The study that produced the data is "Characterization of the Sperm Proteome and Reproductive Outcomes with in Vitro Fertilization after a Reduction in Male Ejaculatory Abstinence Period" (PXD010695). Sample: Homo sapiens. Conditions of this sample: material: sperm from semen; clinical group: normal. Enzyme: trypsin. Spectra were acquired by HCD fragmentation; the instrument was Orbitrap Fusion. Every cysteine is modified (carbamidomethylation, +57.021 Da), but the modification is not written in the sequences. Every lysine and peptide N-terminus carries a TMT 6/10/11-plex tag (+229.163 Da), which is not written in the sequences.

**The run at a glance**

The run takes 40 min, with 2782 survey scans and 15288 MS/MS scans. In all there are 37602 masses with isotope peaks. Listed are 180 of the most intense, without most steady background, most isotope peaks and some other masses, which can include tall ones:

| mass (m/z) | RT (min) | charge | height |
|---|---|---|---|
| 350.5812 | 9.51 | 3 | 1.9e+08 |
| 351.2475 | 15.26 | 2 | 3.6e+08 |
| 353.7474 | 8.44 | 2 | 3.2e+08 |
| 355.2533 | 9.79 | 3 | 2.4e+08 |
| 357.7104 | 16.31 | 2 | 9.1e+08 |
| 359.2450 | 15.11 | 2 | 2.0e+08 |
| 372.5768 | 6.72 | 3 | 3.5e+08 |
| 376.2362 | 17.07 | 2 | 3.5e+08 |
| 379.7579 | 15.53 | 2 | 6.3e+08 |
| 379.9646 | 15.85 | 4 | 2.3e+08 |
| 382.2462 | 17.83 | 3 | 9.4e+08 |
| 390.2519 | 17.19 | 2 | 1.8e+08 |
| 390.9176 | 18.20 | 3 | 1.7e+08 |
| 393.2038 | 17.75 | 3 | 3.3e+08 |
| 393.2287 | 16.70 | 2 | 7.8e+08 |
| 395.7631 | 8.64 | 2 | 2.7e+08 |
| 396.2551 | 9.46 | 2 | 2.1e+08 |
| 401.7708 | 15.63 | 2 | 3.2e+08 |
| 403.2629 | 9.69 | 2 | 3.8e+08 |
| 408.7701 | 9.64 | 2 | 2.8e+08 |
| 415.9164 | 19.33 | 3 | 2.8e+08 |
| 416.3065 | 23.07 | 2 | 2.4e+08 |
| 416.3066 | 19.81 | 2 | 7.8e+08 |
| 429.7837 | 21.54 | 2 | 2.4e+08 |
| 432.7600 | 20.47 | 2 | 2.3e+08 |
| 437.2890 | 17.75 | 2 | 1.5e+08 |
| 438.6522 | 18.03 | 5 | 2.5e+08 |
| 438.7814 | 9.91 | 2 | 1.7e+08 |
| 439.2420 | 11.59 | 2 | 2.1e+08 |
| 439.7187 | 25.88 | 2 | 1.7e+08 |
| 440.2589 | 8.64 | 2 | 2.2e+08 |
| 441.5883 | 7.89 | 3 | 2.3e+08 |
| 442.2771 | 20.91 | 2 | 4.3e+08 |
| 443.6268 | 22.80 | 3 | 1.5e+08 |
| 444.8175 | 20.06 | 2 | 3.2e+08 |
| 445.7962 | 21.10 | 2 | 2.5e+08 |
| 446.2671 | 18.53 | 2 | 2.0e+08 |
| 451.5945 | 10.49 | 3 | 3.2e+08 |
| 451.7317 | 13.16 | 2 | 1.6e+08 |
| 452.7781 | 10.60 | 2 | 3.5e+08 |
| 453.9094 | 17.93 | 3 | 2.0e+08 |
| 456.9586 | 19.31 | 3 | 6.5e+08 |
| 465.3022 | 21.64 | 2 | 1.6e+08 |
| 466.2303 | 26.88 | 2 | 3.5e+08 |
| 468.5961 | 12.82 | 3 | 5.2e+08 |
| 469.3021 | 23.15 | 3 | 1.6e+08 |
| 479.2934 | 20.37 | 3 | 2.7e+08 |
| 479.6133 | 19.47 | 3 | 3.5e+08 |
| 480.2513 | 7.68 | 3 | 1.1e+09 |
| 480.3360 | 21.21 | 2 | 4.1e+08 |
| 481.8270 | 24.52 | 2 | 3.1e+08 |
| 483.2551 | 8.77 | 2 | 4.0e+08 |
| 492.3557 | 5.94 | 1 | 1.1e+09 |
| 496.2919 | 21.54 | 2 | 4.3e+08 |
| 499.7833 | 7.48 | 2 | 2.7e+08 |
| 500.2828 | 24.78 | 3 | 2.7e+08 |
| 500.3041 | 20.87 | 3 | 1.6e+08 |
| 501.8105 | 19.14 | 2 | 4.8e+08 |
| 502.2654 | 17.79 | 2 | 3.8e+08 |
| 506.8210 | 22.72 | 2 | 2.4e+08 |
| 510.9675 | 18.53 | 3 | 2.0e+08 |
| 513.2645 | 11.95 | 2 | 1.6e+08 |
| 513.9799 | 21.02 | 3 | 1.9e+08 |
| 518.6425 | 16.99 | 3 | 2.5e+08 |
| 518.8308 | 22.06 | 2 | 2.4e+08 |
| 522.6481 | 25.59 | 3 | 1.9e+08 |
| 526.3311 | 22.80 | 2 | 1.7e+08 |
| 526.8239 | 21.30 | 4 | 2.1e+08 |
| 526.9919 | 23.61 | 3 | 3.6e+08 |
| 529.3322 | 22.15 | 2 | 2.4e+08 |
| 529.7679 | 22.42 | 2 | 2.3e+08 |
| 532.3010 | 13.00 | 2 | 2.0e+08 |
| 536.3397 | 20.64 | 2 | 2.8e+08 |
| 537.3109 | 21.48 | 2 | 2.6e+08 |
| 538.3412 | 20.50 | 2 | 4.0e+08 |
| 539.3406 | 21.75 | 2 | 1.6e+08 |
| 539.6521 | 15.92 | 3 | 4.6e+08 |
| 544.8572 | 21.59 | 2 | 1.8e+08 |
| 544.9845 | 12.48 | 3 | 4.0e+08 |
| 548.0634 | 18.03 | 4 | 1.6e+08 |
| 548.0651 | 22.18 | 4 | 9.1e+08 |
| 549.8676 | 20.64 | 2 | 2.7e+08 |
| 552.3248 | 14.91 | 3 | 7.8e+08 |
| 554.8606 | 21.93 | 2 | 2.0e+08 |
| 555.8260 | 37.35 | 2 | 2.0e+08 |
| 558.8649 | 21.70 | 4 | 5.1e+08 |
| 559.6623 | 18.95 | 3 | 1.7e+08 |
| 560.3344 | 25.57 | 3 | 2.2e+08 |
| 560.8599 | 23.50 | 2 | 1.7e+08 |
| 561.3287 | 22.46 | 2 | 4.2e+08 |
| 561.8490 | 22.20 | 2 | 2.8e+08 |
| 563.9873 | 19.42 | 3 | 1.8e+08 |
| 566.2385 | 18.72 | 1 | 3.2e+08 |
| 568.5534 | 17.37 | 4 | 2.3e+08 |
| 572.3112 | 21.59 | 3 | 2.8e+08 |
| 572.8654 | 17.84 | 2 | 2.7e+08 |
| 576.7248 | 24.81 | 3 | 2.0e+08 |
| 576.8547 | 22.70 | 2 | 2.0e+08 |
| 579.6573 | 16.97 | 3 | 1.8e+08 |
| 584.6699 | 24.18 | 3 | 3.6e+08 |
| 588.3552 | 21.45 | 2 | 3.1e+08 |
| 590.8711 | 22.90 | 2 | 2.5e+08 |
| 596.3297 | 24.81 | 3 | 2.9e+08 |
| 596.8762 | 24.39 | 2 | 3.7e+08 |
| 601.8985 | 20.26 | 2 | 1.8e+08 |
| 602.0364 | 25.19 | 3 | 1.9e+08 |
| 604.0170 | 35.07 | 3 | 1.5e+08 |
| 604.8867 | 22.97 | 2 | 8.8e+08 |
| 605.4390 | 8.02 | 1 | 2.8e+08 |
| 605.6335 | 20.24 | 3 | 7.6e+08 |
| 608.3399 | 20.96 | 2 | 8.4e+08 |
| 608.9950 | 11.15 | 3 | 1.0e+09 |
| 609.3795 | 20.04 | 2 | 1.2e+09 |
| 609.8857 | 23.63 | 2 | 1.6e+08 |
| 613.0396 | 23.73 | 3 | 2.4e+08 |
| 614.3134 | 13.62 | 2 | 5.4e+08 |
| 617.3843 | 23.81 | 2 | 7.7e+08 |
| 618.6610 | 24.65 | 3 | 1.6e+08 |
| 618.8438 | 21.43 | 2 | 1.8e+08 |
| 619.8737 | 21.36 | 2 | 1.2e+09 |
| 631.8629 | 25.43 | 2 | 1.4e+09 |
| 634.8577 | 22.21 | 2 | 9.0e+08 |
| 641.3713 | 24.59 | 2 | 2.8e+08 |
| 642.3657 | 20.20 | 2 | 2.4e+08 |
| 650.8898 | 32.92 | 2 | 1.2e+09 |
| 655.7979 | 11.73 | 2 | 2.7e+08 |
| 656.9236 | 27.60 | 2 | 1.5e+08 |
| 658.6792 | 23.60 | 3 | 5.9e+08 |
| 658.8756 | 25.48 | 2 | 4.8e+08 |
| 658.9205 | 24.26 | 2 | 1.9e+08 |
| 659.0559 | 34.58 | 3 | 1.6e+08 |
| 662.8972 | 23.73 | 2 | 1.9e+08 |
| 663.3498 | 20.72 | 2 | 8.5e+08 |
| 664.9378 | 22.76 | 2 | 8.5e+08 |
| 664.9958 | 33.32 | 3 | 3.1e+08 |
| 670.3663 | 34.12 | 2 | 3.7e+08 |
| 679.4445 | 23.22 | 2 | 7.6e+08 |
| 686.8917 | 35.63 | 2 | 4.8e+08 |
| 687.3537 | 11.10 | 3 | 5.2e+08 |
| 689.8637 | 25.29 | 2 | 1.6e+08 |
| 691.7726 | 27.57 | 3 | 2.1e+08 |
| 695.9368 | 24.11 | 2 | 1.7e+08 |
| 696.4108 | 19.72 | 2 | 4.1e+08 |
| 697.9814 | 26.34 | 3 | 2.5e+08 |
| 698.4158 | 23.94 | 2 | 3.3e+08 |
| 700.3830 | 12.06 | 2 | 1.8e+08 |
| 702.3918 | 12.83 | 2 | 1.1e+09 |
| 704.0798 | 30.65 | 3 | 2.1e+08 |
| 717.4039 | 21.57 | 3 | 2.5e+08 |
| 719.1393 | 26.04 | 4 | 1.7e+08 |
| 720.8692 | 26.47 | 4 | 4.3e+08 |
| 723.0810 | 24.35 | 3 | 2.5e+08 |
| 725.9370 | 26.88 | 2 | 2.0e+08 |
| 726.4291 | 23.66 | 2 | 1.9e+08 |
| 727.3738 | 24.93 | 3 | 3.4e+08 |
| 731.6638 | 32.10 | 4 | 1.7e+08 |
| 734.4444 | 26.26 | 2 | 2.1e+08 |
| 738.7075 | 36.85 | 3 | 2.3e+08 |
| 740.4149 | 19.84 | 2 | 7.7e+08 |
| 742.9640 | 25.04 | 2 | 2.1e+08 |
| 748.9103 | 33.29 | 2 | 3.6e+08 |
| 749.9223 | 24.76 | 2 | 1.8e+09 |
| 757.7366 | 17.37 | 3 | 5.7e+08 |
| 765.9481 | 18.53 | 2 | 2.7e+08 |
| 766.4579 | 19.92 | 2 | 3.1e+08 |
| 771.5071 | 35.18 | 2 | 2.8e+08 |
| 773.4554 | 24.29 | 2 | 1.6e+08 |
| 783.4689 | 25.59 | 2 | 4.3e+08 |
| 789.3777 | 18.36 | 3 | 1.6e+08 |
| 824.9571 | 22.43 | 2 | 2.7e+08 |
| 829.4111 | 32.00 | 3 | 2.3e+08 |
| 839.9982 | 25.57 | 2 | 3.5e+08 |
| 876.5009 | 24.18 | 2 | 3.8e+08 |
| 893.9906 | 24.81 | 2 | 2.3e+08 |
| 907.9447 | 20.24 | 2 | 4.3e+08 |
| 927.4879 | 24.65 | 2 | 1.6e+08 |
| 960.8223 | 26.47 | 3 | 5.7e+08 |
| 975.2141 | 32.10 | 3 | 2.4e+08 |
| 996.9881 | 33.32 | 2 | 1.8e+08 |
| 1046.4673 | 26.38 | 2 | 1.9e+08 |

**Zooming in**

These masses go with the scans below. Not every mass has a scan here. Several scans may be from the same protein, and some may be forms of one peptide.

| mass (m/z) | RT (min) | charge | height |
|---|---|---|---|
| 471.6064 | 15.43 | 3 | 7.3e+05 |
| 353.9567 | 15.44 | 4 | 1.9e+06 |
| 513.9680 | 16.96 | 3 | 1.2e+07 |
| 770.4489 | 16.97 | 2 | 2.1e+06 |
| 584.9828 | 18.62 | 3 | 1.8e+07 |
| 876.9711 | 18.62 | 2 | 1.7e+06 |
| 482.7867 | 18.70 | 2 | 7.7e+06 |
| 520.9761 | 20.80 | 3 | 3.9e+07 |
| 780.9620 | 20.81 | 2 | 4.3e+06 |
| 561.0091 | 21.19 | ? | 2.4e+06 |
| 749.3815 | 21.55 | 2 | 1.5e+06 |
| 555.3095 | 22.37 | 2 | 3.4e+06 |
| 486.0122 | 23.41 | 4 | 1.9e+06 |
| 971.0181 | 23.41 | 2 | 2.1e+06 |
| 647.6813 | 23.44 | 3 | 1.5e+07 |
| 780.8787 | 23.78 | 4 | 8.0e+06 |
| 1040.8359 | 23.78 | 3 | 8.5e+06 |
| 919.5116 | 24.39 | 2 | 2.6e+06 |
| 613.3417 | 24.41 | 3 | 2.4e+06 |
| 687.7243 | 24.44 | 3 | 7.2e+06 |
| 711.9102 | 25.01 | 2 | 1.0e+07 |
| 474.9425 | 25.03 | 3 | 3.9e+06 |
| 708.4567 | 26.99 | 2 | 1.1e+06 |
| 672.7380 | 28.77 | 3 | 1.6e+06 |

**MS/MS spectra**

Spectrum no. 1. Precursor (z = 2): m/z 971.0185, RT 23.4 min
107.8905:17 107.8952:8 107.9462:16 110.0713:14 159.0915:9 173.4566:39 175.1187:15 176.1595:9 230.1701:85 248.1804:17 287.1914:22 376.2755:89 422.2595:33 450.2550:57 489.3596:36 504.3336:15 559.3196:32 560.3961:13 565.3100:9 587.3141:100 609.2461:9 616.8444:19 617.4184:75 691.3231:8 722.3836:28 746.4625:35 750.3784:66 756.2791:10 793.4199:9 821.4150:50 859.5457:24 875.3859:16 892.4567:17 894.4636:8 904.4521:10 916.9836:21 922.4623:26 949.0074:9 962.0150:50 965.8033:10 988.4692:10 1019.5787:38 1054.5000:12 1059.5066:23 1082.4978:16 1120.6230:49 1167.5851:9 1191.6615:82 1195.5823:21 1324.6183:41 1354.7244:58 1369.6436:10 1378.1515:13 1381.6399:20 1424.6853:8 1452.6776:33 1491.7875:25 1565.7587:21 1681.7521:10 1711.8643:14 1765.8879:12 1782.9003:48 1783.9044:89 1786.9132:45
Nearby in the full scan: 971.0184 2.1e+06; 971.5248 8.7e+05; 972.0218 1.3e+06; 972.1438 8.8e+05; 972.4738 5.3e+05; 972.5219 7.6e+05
Candidate: GYHYATCLEGALK
P(correct): 99%
Source protein: Glutamine--fructose-6-phosphate aminotransferase [isomerizing] 1 (GFPT1, Q06210)
Labelled peaks: 376.2755 y1 +K | 489.3596 y2 +L | 560.3961 y3 +A | 617.4184 y4 +G | 746.4625 y5 +E | 859.5457 y6 +L | 1019.5787 y7 +C | 1120.6230 y8 +T | 1191.6615 y9 +A | 1354.7244 y10 +Y | 1491.7875 y11 +H | 287.1914 b1 +G | 450.2550 b2 +Y | 587.3141 b3 +H | 750.3784 b4 +Y | 821.4150 b5 +A | 922.4623 b6 +T | 1082.4978 b7 +C | 1195.5823 b8 +L | 1324.6183 b9 +E | 1381.6399 b10 +G | 691.3231 b10²⁺ | 1452.6776 b11 +A | 1565.7587 b12 +L | 904.4521 b6-H2O | 422.2595 a2 | 559.3196 a3 | 722.3836 a4 | 793.4199 a5 | 894.4636 a6 | 1054.5000 a7 | 1167.5851 a8 | 1424.6853 a11 | 962.0150 parent-H2O²⁺ | 110.0713 H immonium | 230.1701 tag ion

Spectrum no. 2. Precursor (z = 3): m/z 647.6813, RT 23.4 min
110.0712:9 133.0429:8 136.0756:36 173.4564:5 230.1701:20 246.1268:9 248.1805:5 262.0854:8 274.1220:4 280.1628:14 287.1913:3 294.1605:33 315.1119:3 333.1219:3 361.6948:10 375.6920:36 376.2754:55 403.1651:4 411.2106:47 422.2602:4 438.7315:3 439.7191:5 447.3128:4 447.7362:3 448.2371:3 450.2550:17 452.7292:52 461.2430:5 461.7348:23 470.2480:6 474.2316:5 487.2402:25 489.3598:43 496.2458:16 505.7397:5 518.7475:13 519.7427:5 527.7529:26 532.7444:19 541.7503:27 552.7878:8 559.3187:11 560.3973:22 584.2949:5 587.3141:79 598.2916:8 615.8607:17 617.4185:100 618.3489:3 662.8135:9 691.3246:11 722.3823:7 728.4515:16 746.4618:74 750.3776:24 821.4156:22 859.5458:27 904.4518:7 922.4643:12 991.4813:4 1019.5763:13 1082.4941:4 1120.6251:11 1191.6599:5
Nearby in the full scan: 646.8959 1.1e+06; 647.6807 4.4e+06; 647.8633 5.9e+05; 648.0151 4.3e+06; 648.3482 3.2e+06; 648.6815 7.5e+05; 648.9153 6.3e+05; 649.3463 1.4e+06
The same neutral mass as scan 1, at another charge and at about the same time. Shared peaks include that scan's y2, y3, y4, y5, y6, y7, y8 and y9.
Candidate: GYHYATCLEGALK
P(correct): 99%
Source protein: Glutamine--fructose-6-phosphate aminotransferase [isomerizing] 1 (GFPT1, Q06210)
Labelled peaks: 376.2754 y1 +K | 489.3598 y2 +L | 560.3973 y3 +A | 617.4185 y4 +G | 746.4618 y5 +E | 859.5458 y6 +L | 1019.5763 y7 +C | 1120.6251 y8 +T | 1191.6599 y9 +A | 287.1913 b1 +G | 450.2550 b2 +Y | 587.3141 b3 +H | 294.1605 b3²⁺ | 750.3776 b4 +Y | 375.6920 b4²⁺ | 821.4156 b5 +A | 411.2106 b5²⁺ | 922.4643 b6 +T | 461.7348 b6²⁺ | 1082.4941 b7 +C | 541.7503 b7²⁺ | 598.2916 b8²⁺ +L | 662.8135 b9²⁺ +E | 691.3246 b10²⁺ +G | 728.4515 y5-H2O | 904.4518 b6-H2O | 452.7292 b6-H2O²⁺ | 532.7444 b7-H2O²⁺ | 422.2602 a2 | 559.3187 a3 | 722.3823 a4 | 246.1268 int CL-CO | 262.0854 int TC | 274.1220 int CL | 315.1119 int ATC-H2O | 333.1219 int ATC | 403.1651 int CLE | 110.0712 H immonium | 133.0429 C(cam) immonium | 136.0756 Y immonium | 230.1701 tag ion

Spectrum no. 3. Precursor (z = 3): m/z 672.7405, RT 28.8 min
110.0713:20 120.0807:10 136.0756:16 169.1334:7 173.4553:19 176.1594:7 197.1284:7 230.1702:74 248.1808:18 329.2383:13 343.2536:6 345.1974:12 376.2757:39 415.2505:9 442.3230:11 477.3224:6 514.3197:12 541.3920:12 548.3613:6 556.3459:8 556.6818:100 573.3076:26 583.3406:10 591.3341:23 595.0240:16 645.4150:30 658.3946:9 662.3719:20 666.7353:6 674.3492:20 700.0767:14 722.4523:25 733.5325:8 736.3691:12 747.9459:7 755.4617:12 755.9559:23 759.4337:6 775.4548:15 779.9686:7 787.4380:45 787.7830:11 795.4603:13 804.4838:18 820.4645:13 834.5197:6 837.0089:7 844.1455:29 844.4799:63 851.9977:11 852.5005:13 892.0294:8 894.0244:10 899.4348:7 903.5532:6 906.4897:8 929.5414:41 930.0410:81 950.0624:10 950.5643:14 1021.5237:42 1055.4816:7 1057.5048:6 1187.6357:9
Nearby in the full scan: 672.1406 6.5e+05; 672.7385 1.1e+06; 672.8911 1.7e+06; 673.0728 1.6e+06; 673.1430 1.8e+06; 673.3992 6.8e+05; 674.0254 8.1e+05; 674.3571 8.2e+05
Candidate: DLDYYGTLLKK
P(correct): 90%
Source protein: AP-1 complex subunit beta-1 (AP1B1, Q10567)
Labelled peaks: 376.2757 y1 +K | 733.5325 y2 +K | 722.4523 y8²⁺ | 779.9686 y9²⁺ +D | 345.1974 b1 +D | 573.3076 b3 +LD | 736.3691 b4 +Y | 899.4348 b5 +Y | 1057.5048 b7 +GT | 666.7353 parent-H2O³⁺ | 136.0756 Y immonium | 230.1702 tag ion

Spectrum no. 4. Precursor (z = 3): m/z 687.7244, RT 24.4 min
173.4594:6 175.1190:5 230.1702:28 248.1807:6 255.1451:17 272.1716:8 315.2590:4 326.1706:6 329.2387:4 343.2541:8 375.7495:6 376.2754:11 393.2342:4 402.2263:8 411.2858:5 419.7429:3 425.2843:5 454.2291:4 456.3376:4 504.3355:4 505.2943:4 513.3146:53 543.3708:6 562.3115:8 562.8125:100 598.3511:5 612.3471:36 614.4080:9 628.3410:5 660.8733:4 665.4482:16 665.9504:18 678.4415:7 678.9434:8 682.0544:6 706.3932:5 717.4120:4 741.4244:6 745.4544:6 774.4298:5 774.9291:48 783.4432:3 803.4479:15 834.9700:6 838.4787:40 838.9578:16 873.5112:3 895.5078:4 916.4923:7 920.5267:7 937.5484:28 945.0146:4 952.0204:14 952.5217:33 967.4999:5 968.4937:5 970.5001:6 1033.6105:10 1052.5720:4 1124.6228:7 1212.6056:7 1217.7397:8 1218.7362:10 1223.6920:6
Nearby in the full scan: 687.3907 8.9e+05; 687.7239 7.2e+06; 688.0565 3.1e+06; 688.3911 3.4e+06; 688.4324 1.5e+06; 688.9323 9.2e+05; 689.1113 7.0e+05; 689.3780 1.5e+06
Candidate: YKVCDVPLDQLPR
P(correct): 99%
Source protein: Bisphosphoglycerate mutase (BPGM, P07738)
Labelled peaks: 175.1190 y1 +R | 272.1716 y2 +P | 513.3146 y4 +QL | 628.3410 y5 +D | 741.4244 y6 +L | 838.4787 y7 +P | 419.7429 y7²⁺ | 937.5484 y8 +V | 1052.5720 y9 +D | 1212.6056 y10 +C | 834.9700 y12²⁺ +KV | 393.2342 b1 +Y | 375.7495 b2²⁺ +K | 425.2843 b3²⁺ +V | 505.2943 b4²⁺ +C | 1124.6228 b5 +D | 562.8125 b5²⁺ | 1223.6920 b6 +V | 612.3471 b6²⁺ | 660.8733 b7²⁺ +P | 717.4120 b8²⁺ +L | 774.9291 b9²⁺ +D | 838.9578 b10²⁺ +Q | 895.5078 b11²⁺ +L | 255.1451 y2-NH3 | 920.5267 y8-NH3 | 682.0544 parent-NH3³⁺ | 326.1706 int PLD | 454.2291 int PLDQ | 230.1702 tag ion

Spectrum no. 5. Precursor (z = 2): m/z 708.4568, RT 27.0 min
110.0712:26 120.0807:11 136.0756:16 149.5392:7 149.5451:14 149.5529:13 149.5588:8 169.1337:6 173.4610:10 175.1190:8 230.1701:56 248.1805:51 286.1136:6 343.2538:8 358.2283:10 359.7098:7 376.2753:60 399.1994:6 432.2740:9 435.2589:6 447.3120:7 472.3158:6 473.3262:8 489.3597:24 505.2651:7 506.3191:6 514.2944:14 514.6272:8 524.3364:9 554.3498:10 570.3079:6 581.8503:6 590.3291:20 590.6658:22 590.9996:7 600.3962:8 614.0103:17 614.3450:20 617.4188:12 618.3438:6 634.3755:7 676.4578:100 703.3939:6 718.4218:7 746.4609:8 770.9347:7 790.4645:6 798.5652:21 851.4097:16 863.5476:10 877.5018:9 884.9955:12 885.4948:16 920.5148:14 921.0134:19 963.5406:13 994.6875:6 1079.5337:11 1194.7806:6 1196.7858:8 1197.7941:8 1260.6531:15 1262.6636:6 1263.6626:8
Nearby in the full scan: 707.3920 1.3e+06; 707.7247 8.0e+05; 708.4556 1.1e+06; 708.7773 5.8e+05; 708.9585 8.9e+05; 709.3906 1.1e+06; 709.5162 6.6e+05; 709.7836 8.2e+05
Candidate: QM[Oxidation]LPIVLK
P(correct): 90%
Source protein: Serine/threonine-protein phosphatase 2A 65 kDa regulatory subunit A beta isoform (PPP2R1B, P30154)
Labelled peaks: 376.2753 y1 +K | 489.3597 y2 +L | 798.5652 y5 +PIV | 358.2283 b1 +Q | 505.2651 b2 +M[Oxidation] | 618.3438 b3 +L | 994.6875 y7-CH4SO | 554.3498 b3-CH4SO | 676.4578 parent-CH4SO²⁺ | 230.1701 tag ion

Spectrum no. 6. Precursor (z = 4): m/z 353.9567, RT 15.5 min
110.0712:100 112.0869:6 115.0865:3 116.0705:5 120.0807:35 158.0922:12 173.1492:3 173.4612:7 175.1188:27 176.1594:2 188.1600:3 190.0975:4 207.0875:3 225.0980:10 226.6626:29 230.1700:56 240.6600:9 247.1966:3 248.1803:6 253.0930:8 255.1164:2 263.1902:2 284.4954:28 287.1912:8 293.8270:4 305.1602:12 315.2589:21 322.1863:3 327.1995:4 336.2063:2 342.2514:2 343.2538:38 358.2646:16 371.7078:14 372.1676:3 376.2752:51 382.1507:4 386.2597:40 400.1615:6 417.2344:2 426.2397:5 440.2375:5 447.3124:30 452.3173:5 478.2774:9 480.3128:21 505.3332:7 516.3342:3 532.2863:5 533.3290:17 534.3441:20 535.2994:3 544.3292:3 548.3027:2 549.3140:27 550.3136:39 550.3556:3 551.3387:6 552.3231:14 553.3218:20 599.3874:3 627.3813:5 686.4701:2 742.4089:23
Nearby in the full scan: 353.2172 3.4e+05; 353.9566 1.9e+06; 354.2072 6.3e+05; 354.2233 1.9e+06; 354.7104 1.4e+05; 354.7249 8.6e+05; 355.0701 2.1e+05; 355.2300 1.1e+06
Candidate: LHFDHSAK
P(correct): 99%
Source protein: Protein SPMIP3 (SPMIP3, Q5SVJ3)
Labelled peaks: 376.2752 y1 +K | 447.3124 y2 +A | 534.3441 y3 +S | 336.2063 y4²⁺ +H | 343.2538 b1 +L | 480.3128 b2 +H | 240.6600 b2²⁺ | 627.3813 b3 +F | 742.4089 b4 +D | 371.7078 b4²⁺ | 440.2375 b5²⁺ +H | 293.8270 b5³⁺ | 358.2646 y1-H2O | 516.3342 y3-H2O | 327.1995 y4-H2O²⁺ | 315.2589 a1 | 452.3173 a2 | 599.3874 a3 | 207.0875 int HS-H2O | 225.0980 int HS | 253.0930 int DH | 400.1615 int HFD | 110.0712 H immonium | 120.0807 F immonium | 230.1700 tag ion

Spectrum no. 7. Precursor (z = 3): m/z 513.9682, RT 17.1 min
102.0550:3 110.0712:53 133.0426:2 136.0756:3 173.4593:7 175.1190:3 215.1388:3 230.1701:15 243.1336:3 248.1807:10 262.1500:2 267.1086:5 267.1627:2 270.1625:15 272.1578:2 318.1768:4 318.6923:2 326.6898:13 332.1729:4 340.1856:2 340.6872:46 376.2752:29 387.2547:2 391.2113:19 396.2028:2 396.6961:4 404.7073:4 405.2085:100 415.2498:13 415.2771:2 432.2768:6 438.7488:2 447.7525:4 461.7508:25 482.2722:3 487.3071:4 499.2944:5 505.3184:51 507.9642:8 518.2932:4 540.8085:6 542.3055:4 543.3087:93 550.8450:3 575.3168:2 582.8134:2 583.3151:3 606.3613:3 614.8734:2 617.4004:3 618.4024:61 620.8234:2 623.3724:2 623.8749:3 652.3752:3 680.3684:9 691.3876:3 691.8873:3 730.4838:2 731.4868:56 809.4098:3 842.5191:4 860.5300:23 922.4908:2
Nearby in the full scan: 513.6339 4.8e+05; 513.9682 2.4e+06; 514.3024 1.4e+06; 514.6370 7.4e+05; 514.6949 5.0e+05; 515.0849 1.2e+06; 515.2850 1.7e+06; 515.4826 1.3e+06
Candidate: GGAQHELLEK
P(correct): 99%
Source protein: Uncharacterized protein C1orf202 (C1orf202, A0A1W2PPE3)
Labelled peaks: 376.2752 y1 +K | 505.3184 y2 +E | 618.4024 y3 +L | 731.4868 y4 +L | 860.5300 y5 +E | 499.2944 y6²⁺ +H | 415.2498 b3 +GGA | 543.3087 b4 +Q | 680.3684 b5 +H | 340.6872 b5²⁺ | 809.4098 b6 +E | 405.2085 b6²⁺ | 922.4908 b7 +L | 461.7508 b7²⁺ | 518.2932 b8²⁺ +L | 582.8134 b9²⁺ +E | 487.3071 y2-H2O | 842.5191 y5-H2O | 332.1729 b5-NH3²⁺ | 396.2028 b6-H2O²⁺ | 396.6961 b6-NH3²⁺ | 387.2547 a3 | 652.3752 a5 | 507.9642 parent-H2O³⁺ | 215.1388 int EL-CO | 243.1336 int EL | 267.1086 int HE | 102.0550 E immonium | 110.0712 H immonium | 230.1701 tag ion | 583.3151 b9²⁺ M+1

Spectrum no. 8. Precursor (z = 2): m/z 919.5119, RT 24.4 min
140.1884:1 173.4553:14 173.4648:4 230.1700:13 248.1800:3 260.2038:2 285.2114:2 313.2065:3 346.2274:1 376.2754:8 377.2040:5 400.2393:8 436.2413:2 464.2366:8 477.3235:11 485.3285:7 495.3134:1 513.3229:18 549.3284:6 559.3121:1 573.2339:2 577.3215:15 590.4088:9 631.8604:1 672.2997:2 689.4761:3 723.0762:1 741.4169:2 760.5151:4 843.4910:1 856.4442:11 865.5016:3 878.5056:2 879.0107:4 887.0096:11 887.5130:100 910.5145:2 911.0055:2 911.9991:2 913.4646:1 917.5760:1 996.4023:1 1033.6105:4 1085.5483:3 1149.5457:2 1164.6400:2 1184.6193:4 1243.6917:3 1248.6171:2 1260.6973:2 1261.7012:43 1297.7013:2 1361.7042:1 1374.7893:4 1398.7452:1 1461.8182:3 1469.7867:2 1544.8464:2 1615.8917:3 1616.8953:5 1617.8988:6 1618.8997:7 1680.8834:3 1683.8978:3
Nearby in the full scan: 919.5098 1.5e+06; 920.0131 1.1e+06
Candidate: M[Oxidation]SIPMDGTAVITK
P(correct): 99%
Source protein: Calicin (CCIN, Q13939)
Labelled peaks: 376.2754 y1 +K | 477.3235 y2 +T | 590.4088 y3 +I | 689.4761 y4 +V | 760.5151 y5 +A | 1033.6105 y8 +DGT | 1164.6400 y9 +M | 1261.7012 y10 +P | 1374.7893 y11 +I | 1461.8182 y12 +S | 377.2040 b1 +M[Oxidation] | 464.2366 b2 +S | 577.3215 b3 +I | 1149.5457 b9 | 1248.6171 b10 +V | 1361.7042 b11 +I | 1243.6917 y10-H2O | 400.2393 b2-CH4SO | 513.3229 b3-CH4SO | 559.3121 b3-H2O | 741.4169 b5-CH4SO | 856.4442 b6-CH4SO | 913.4646 b7-CH4SO | 1085.5483 b9-CH4SO | 1184.6193 b10-CH4SO | 1297.7013 b11-CH4SO | 1398.7452 b12-CH4SO | 436.2413 a2 | 549.3284 a3 | 887.5130 parent-CH4SO²⁺ | 910.5145 parent-H2O²⁺ | 911.0055 parent-NH3²⁺ | 573.2339 int PMDGTA | 230.1700 tag ion

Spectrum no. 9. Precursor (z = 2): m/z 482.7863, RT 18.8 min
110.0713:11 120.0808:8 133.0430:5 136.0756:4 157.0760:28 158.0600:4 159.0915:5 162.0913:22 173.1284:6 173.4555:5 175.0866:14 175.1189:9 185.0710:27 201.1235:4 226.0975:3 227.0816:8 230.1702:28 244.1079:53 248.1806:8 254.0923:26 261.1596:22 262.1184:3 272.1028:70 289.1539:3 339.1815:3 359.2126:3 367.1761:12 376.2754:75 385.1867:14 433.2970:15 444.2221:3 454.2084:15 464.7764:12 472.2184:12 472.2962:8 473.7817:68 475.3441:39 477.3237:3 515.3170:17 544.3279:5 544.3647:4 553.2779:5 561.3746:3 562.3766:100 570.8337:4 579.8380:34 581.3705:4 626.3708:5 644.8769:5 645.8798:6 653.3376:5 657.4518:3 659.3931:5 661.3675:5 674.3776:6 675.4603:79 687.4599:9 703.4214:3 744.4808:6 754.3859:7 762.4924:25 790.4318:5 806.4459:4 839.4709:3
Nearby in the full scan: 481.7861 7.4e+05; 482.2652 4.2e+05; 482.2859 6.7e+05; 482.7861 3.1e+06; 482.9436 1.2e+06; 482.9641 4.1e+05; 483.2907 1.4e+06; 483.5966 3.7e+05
Candidate: no confident match

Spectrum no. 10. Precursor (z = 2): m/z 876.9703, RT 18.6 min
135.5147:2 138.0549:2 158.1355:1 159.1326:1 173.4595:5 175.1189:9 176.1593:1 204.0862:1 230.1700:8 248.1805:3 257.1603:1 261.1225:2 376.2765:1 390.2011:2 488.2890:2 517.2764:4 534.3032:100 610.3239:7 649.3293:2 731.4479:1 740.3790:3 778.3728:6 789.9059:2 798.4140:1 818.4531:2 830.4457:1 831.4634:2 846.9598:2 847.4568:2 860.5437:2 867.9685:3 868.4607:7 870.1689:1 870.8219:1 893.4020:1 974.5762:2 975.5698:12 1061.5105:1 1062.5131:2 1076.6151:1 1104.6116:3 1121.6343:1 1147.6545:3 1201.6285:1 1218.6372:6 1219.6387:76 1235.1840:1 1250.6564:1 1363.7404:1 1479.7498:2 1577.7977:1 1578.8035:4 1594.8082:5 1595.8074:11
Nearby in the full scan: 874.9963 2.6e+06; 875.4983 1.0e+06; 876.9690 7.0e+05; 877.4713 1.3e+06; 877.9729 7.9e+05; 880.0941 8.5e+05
Candidate: CLKDEDPYVR
P(correct): 99%
Source protein: AP-1 complex subunit beta-1 (AP1B1, Q10567) (or a close relative)
Labelled peaks: 175.1189 y1 +R | 534.3032 y4 +PYV | 649.3293 y5 +D | 778.3728 y6 +E | 893.4020 y7 +D | 1250.6564 y8 +K | 1363.7404 y9 +L | 390.2011 b1 +C | 860.5437 b3 +LK | 975.5698 b4 +D | 1104.6116 b5 +E | 1219.6387 b6 +D | 610.3239 b6²⁺ | 1479.7498 b8 +PY | 740.3790 b8²⁺ | 257.1603 y2-NH3 | 517.2764 y4-NH3 | 1201.6285 b6-H2O | 1076.6151 a5 | 867.9685 parent-H2O²⁺ | 868.4607 parent-NH3²⁺ | 261.1225 int PY | 230.1700 tag ion

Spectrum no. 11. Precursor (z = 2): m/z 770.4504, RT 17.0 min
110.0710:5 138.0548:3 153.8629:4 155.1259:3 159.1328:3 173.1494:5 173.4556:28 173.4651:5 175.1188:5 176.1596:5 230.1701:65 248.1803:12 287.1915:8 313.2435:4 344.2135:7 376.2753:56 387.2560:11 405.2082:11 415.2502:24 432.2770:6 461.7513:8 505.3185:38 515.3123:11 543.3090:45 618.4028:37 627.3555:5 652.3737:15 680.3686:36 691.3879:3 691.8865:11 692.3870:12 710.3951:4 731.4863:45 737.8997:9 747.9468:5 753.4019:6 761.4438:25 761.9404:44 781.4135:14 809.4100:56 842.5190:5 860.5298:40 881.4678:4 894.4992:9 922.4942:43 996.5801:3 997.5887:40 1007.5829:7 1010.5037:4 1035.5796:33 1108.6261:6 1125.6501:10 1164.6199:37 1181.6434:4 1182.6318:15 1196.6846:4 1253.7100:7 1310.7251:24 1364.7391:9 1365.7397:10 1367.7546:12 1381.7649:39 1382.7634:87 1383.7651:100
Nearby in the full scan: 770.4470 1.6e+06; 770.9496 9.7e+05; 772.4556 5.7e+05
Same neutral mass as scan 7, at another charge and at about the same time. Shared peaks include that scan's b6²⁺, b7, b7²⁺, y1, y2, y3, y4 and y5.
Candidate: GGAQHELLEK
P(correct): 99%
Source protein: Uncharacterized protein C1orf202 (C1orf202, A0A1W2PPE3)
Labelled peaks: 376.2753 y1 +K | 505.3185 y2 +E | 618.4028 y3 +L | 731.4863 y4 +L | 860.5298 y5 +E | 997.5887 y6 +H | 1125.6501 y7 +Q | 1196.6846 y8 +A | 1253.7100 y9 +G | 627.3555 y9²⁺ | 287.1915 b1 +G | 344.2135 b2 +G | 415.2502 b3 +A | 543.3090 b4 +Q | 680.3686 b5 +H | 809.4100 b6 +E | 405.2082 b6²⁺ | 922.4942 b7 +L | 461.7513 b7²⁺ | 1035.5796 b8 +L | 1164.6199 b9 +E | 842.5190 y5-H2O | 1108.6261 y7-NH3 | 387.2560 a3 | 515.3123 a4 | 652.3737 a5 | 781.4135 a6 | 894.4992 a7 | 1007.5829 a8 | 761.4438 parent-H2O²⁺ | 761.9404 parent-NH3²⁺ | 110.0710 H immonium | 230.1701 tag ion

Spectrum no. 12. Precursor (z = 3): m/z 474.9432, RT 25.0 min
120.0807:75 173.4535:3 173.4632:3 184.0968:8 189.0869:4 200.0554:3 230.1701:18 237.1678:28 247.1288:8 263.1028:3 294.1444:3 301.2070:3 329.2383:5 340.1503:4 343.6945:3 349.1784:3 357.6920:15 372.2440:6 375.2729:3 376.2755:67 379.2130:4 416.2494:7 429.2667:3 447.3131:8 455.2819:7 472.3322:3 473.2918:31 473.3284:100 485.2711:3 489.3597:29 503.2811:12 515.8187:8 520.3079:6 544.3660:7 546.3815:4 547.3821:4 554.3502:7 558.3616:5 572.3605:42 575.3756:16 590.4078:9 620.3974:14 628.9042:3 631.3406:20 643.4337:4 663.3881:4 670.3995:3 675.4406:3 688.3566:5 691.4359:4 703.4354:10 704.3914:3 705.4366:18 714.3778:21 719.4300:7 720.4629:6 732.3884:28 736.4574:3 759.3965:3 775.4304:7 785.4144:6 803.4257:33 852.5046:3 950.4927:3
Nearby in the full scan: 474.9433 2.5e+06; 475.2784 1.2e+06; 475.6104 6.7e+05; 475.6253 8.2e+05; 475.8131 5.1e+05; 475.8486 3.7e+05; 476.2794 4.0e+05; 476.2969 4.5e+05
Candidate: WSQTAFPK
P(correct): 99%
Source protein: Spondin-2 (SPON2, Q9BUD6)
Labelled peaks: 376.2755 y1 +K | 473.3284 y2 +P | 237.1678 y2²⁺ | 620.3974 y3 +F | 691.4359 y4 +A | 416.2494 b1 +W | 503.2811 b2 +S | 631.3406 b3 +Q | 732.3884 b4 +T | 803.4257 b5 +A | 950.4927 b6 +F | 485.2711 b2-H2O | 714.3778 b4-H2O | 785.4144 b5-H2O | 704.3914 a4 | 775.4304 a5 | 120.0807 F immonium | 230.1701 tag ion

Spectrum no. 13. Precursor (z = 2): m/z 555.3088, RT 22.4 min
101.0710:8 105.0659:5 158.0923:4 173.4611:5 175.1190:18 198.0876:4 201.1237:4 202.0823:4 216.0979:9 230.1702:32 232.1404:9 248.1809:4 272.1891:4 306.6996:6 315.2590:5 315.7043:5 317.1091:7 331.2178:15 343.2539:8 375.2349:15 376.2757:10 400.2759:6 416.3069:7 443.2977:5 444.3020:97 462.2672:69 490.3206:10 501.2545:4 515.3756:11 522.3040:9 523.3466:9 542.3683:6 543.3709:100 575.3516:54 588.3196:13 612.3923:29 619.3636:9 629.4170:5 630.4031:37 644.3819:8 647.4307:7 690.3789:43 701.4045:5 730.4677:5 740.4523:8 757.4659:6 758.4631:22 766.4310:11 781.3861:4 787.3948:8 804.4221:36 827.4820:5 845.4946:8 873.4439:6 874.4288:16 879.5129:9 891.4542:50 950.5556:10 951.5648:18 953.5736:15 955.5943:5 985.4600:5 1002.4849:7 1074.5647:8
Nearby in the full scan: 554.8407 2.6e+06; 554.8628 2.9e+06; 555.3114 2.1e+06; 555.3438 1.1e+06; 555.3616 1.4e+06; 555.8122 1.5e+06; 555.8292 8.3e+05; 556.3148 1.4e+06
Candidate: VSGDIFSR
P(correct): 60%
Source protein: WASH complex subunit 1 (WASHC1, A8K0Z3) (or a close relative), if the peptide is right
Labelled peaks: 175.1190 y1 +R | 522.3040 y4 +IFS | 781.3861 y7 +SGD | 588.3196 b4 | 701.4045 b5 +I | 158.0923 y1-NH3 | 230.1702 tag ion

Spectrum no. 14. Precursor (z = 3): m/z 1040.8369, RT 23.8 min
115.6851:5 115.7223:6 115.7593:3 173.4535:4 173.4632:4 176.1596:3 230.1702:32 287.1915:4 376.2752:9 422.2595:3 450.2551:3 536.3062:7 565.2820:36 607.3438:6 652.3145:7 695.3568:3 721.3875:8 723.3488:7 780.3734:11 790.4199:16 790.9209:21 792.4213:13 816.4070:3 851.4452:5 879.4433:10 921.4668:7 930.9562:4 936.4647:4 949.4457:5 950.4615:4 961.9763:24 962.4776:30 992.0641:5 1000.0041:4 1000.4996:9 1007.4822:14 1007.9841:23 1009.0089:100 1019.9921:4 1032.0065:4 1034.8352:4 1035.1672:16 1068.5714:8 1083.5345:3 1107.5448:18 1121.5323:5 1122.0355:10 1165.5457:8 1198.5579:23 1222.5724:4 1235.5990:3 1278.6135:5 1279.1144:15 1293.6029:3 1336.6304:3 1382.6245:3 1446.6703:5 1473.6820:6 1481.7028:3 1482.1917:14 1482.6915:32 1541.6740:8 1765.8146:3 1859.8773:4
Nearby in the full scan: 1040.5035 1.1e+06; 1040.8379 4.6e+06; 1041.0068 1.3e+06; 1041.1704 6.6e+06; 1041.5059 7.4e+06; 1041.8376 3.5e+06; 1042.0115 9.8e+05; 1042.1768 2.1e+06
Candidate: GYDSAGVGFDGGNDKDWEANACK
P(correct): 99%
Source protein: Glutamine--fructose-6-phosphate aminotransferase [isomerizing] 1 (GFPT1, Q06210)
Labelled peaks: 376.2752 y1 +K | 536.3062 y2 +C | 607.3438 y3 +A | 721.3875 y4 +N | 792.4213 y5 +A | 921.4668 y6 +E | 1107.5448 y7 +W | 1222.5724 y8 +D | 790.4199 y9²⁺ +K | 961.9763 y13²⁺ | 1121.5323 y16²⁺ +GFD | 1278.6135 y20²⁺ | 287.1915 b1 +G | 450.2551 b2 +Y | 565.2820 b3 +D | 652.3145 b4 +S | 723.3488 b5 +A | 780.3734 b6 +G | 879.4433 b7 +V | 936.4647 b8 +G | 1083.5345 b9 +F | 1198.5579 b10 +D | 1541.6740 b14 | 1007.4822 b16²⁺ +KD | 422.2595 a2 | 695.3568 a5 | 851.4452 a7 | 1034.8352 parent-H2O³⁺ | 1035.1672 parent-NH3³⁺ | 230.1702 tag ion | 790.9209 y9²⁺ M+1 | 962.4776 y13²⁺ M+1 | 1007.9841 b16²⁺ M+1 | 1122.0355 y16²⁺ M+1

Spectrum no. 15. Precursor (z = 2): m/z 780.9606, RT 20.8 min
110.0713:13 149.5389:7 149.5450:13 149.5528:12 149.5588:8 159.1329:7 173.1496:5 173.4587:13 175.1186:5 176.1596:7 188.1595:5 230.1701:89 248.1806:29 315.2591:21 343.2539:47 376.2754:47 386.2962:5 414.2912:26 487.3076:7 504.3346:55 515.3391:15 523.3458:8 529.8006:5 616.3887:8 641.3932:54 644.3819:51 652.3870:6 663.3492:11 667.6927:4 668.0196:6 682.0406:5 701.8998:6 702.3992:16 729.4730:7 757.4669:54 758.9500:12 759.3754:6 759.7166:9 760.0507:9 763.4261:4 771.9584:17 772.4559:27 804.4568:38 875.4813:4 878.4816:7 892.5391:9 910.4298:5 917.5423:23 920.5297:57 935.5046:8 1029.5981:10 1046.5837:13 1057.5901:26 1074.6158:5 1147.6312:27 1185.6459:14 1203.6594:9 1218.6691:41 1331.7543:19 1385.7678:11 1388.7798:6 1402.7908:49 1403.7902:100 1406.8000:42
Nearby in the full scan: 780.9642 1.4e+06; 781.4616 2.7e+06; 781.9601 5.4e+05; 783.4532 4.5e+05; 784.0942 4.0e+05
Candidate: LATELYHQK
P(correct): 99%
Source protein: Glutamine--fructose-6-phosphate aminotransferase [isomerizing] 1 (GFPT1, Q06210)
Labelled peaks: 376.2754 y1 +K | 504.3346 y2 +Q | 641.3932 y3 +H | 804.4568 y4 +Y | 917.5423 y5 +L | 1046.5837 y6 +E | 1147.6312 y7 +T | 1218.6691 y8 +A | 343.2539 b1 +L | 414.2912 b2 +A | 515.3391 b3 +T | 644.3819 b4 +E | 757.4669 b5 +L | 920.5297 b6 +Y | 1057.5901 b7 +H | 1185.6459 b8 +Q | 487.3076 y2-NH3 | 315.2591 a1 | 386.2962 a2 | 616.3887 a4 | 729.4730 a5 | 892.5391 a6 | 1029.5981 a7 | 771.9584 parent-H2O²⁺ | 110.0713 H immonium | 230.1701 tag ion | 772.4559 parent-H2O²⁺ M+1

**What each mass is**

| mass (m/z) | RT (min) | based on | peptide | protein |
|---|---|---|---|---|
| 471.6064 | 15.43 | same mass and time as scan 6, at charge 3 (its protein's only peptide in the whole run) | LHFDHSAK | SPMIP3 (rests on one peptide) |
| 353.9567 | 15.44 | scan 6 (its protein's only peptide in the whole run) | LHFDHSAK | SPMIP3 (rests on one peptide) |
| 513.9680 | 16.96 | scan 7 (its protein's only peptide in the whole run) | GGAQHELLEK | C1orf202 (rests on one peptide) |
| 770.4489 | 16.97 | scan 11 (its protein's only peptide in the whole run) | GGAQHELLEK | C1orf202 (rests on one peptide) |
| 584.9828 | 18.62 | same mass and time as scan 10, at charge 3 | CLKDEDPYVR | AP1B1 (or a close relative) |
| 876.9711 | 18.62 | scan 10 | CLKDEDPYVR | AP1B1 (or a close relative) |
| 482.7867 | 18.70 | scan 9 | unknown | - |
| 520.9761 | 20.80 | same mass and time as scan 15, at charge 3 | LATELYHQK | GFPT1 |
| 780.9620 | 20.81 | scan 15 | LATELYHQK | GFPT1 |
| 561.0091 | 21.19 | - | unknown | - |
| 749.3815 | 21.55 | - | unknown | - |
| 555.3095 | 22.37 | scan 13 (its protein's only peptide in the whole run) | VSGDIFSR (uncertain) | WASHC1 (or a close relative), if the peptide is right (rests on one peptide) |
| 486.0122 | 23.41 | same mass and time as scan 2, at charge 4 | GYHYATCLEGALK | GFPT1 |
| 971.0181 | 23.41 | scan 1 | GYHYATCLEGALK | GFPT1 |
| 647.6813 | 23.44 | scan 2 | GYHYATCLEGALK | GFPT1 |
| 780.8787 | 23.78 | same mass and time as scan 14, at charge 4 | GYDSAGVGFDGGNDKDWEANACK | GFPT1 |
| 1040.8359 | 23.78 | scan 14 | GYDSAGVGFDGGNDKDWEANACK | GFPT1 |
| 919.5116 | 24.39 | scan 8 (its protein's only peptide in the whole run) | M[Oxidation]SIPMDGTAVITK | CCIN (rests on one peptide) |
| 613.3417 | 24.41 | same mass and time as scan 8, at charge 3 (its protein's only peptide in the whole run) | M[Oxidation]SIPMDGTAVITK | CCIN (rests on one peptide) |
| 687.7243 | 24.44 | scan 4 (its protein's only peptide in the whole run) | YKVCDVPLDQLPR | BPGM (rests on one peptide) |
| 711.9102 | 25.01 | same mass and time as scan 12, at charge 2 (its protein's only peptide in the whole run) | WSQTAFPK | SPON2 (rests on one peptide) |
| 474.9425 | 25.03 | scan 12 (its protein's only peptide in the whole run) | WSQTAFPK | SPON2 (rests on one peptide) |
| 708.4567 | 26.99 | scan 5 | QM[Oxidation]LPIVLK | PPP2R1B |
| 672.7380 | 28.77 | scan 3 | DLDYYGTLLKK | AP1B1 |

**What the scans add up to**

- Scans 1, 2, 14 and 15: 3 peptides of Glutamine--fructose-6-phosphate aminotransferase [isomerizing] 1 (GFPT1, Q06210). These scans cover residues 34-56, 548-556 and 564-576 of its 699 residues.
- Scans 3 and 10: 2 peptides of AP-1 complex subunit beta-1 (AP1B1, Q10567). These scans cover residues 129-138 and 273-283 of its 949 residues. 1 of the peptides could also come from a close relative.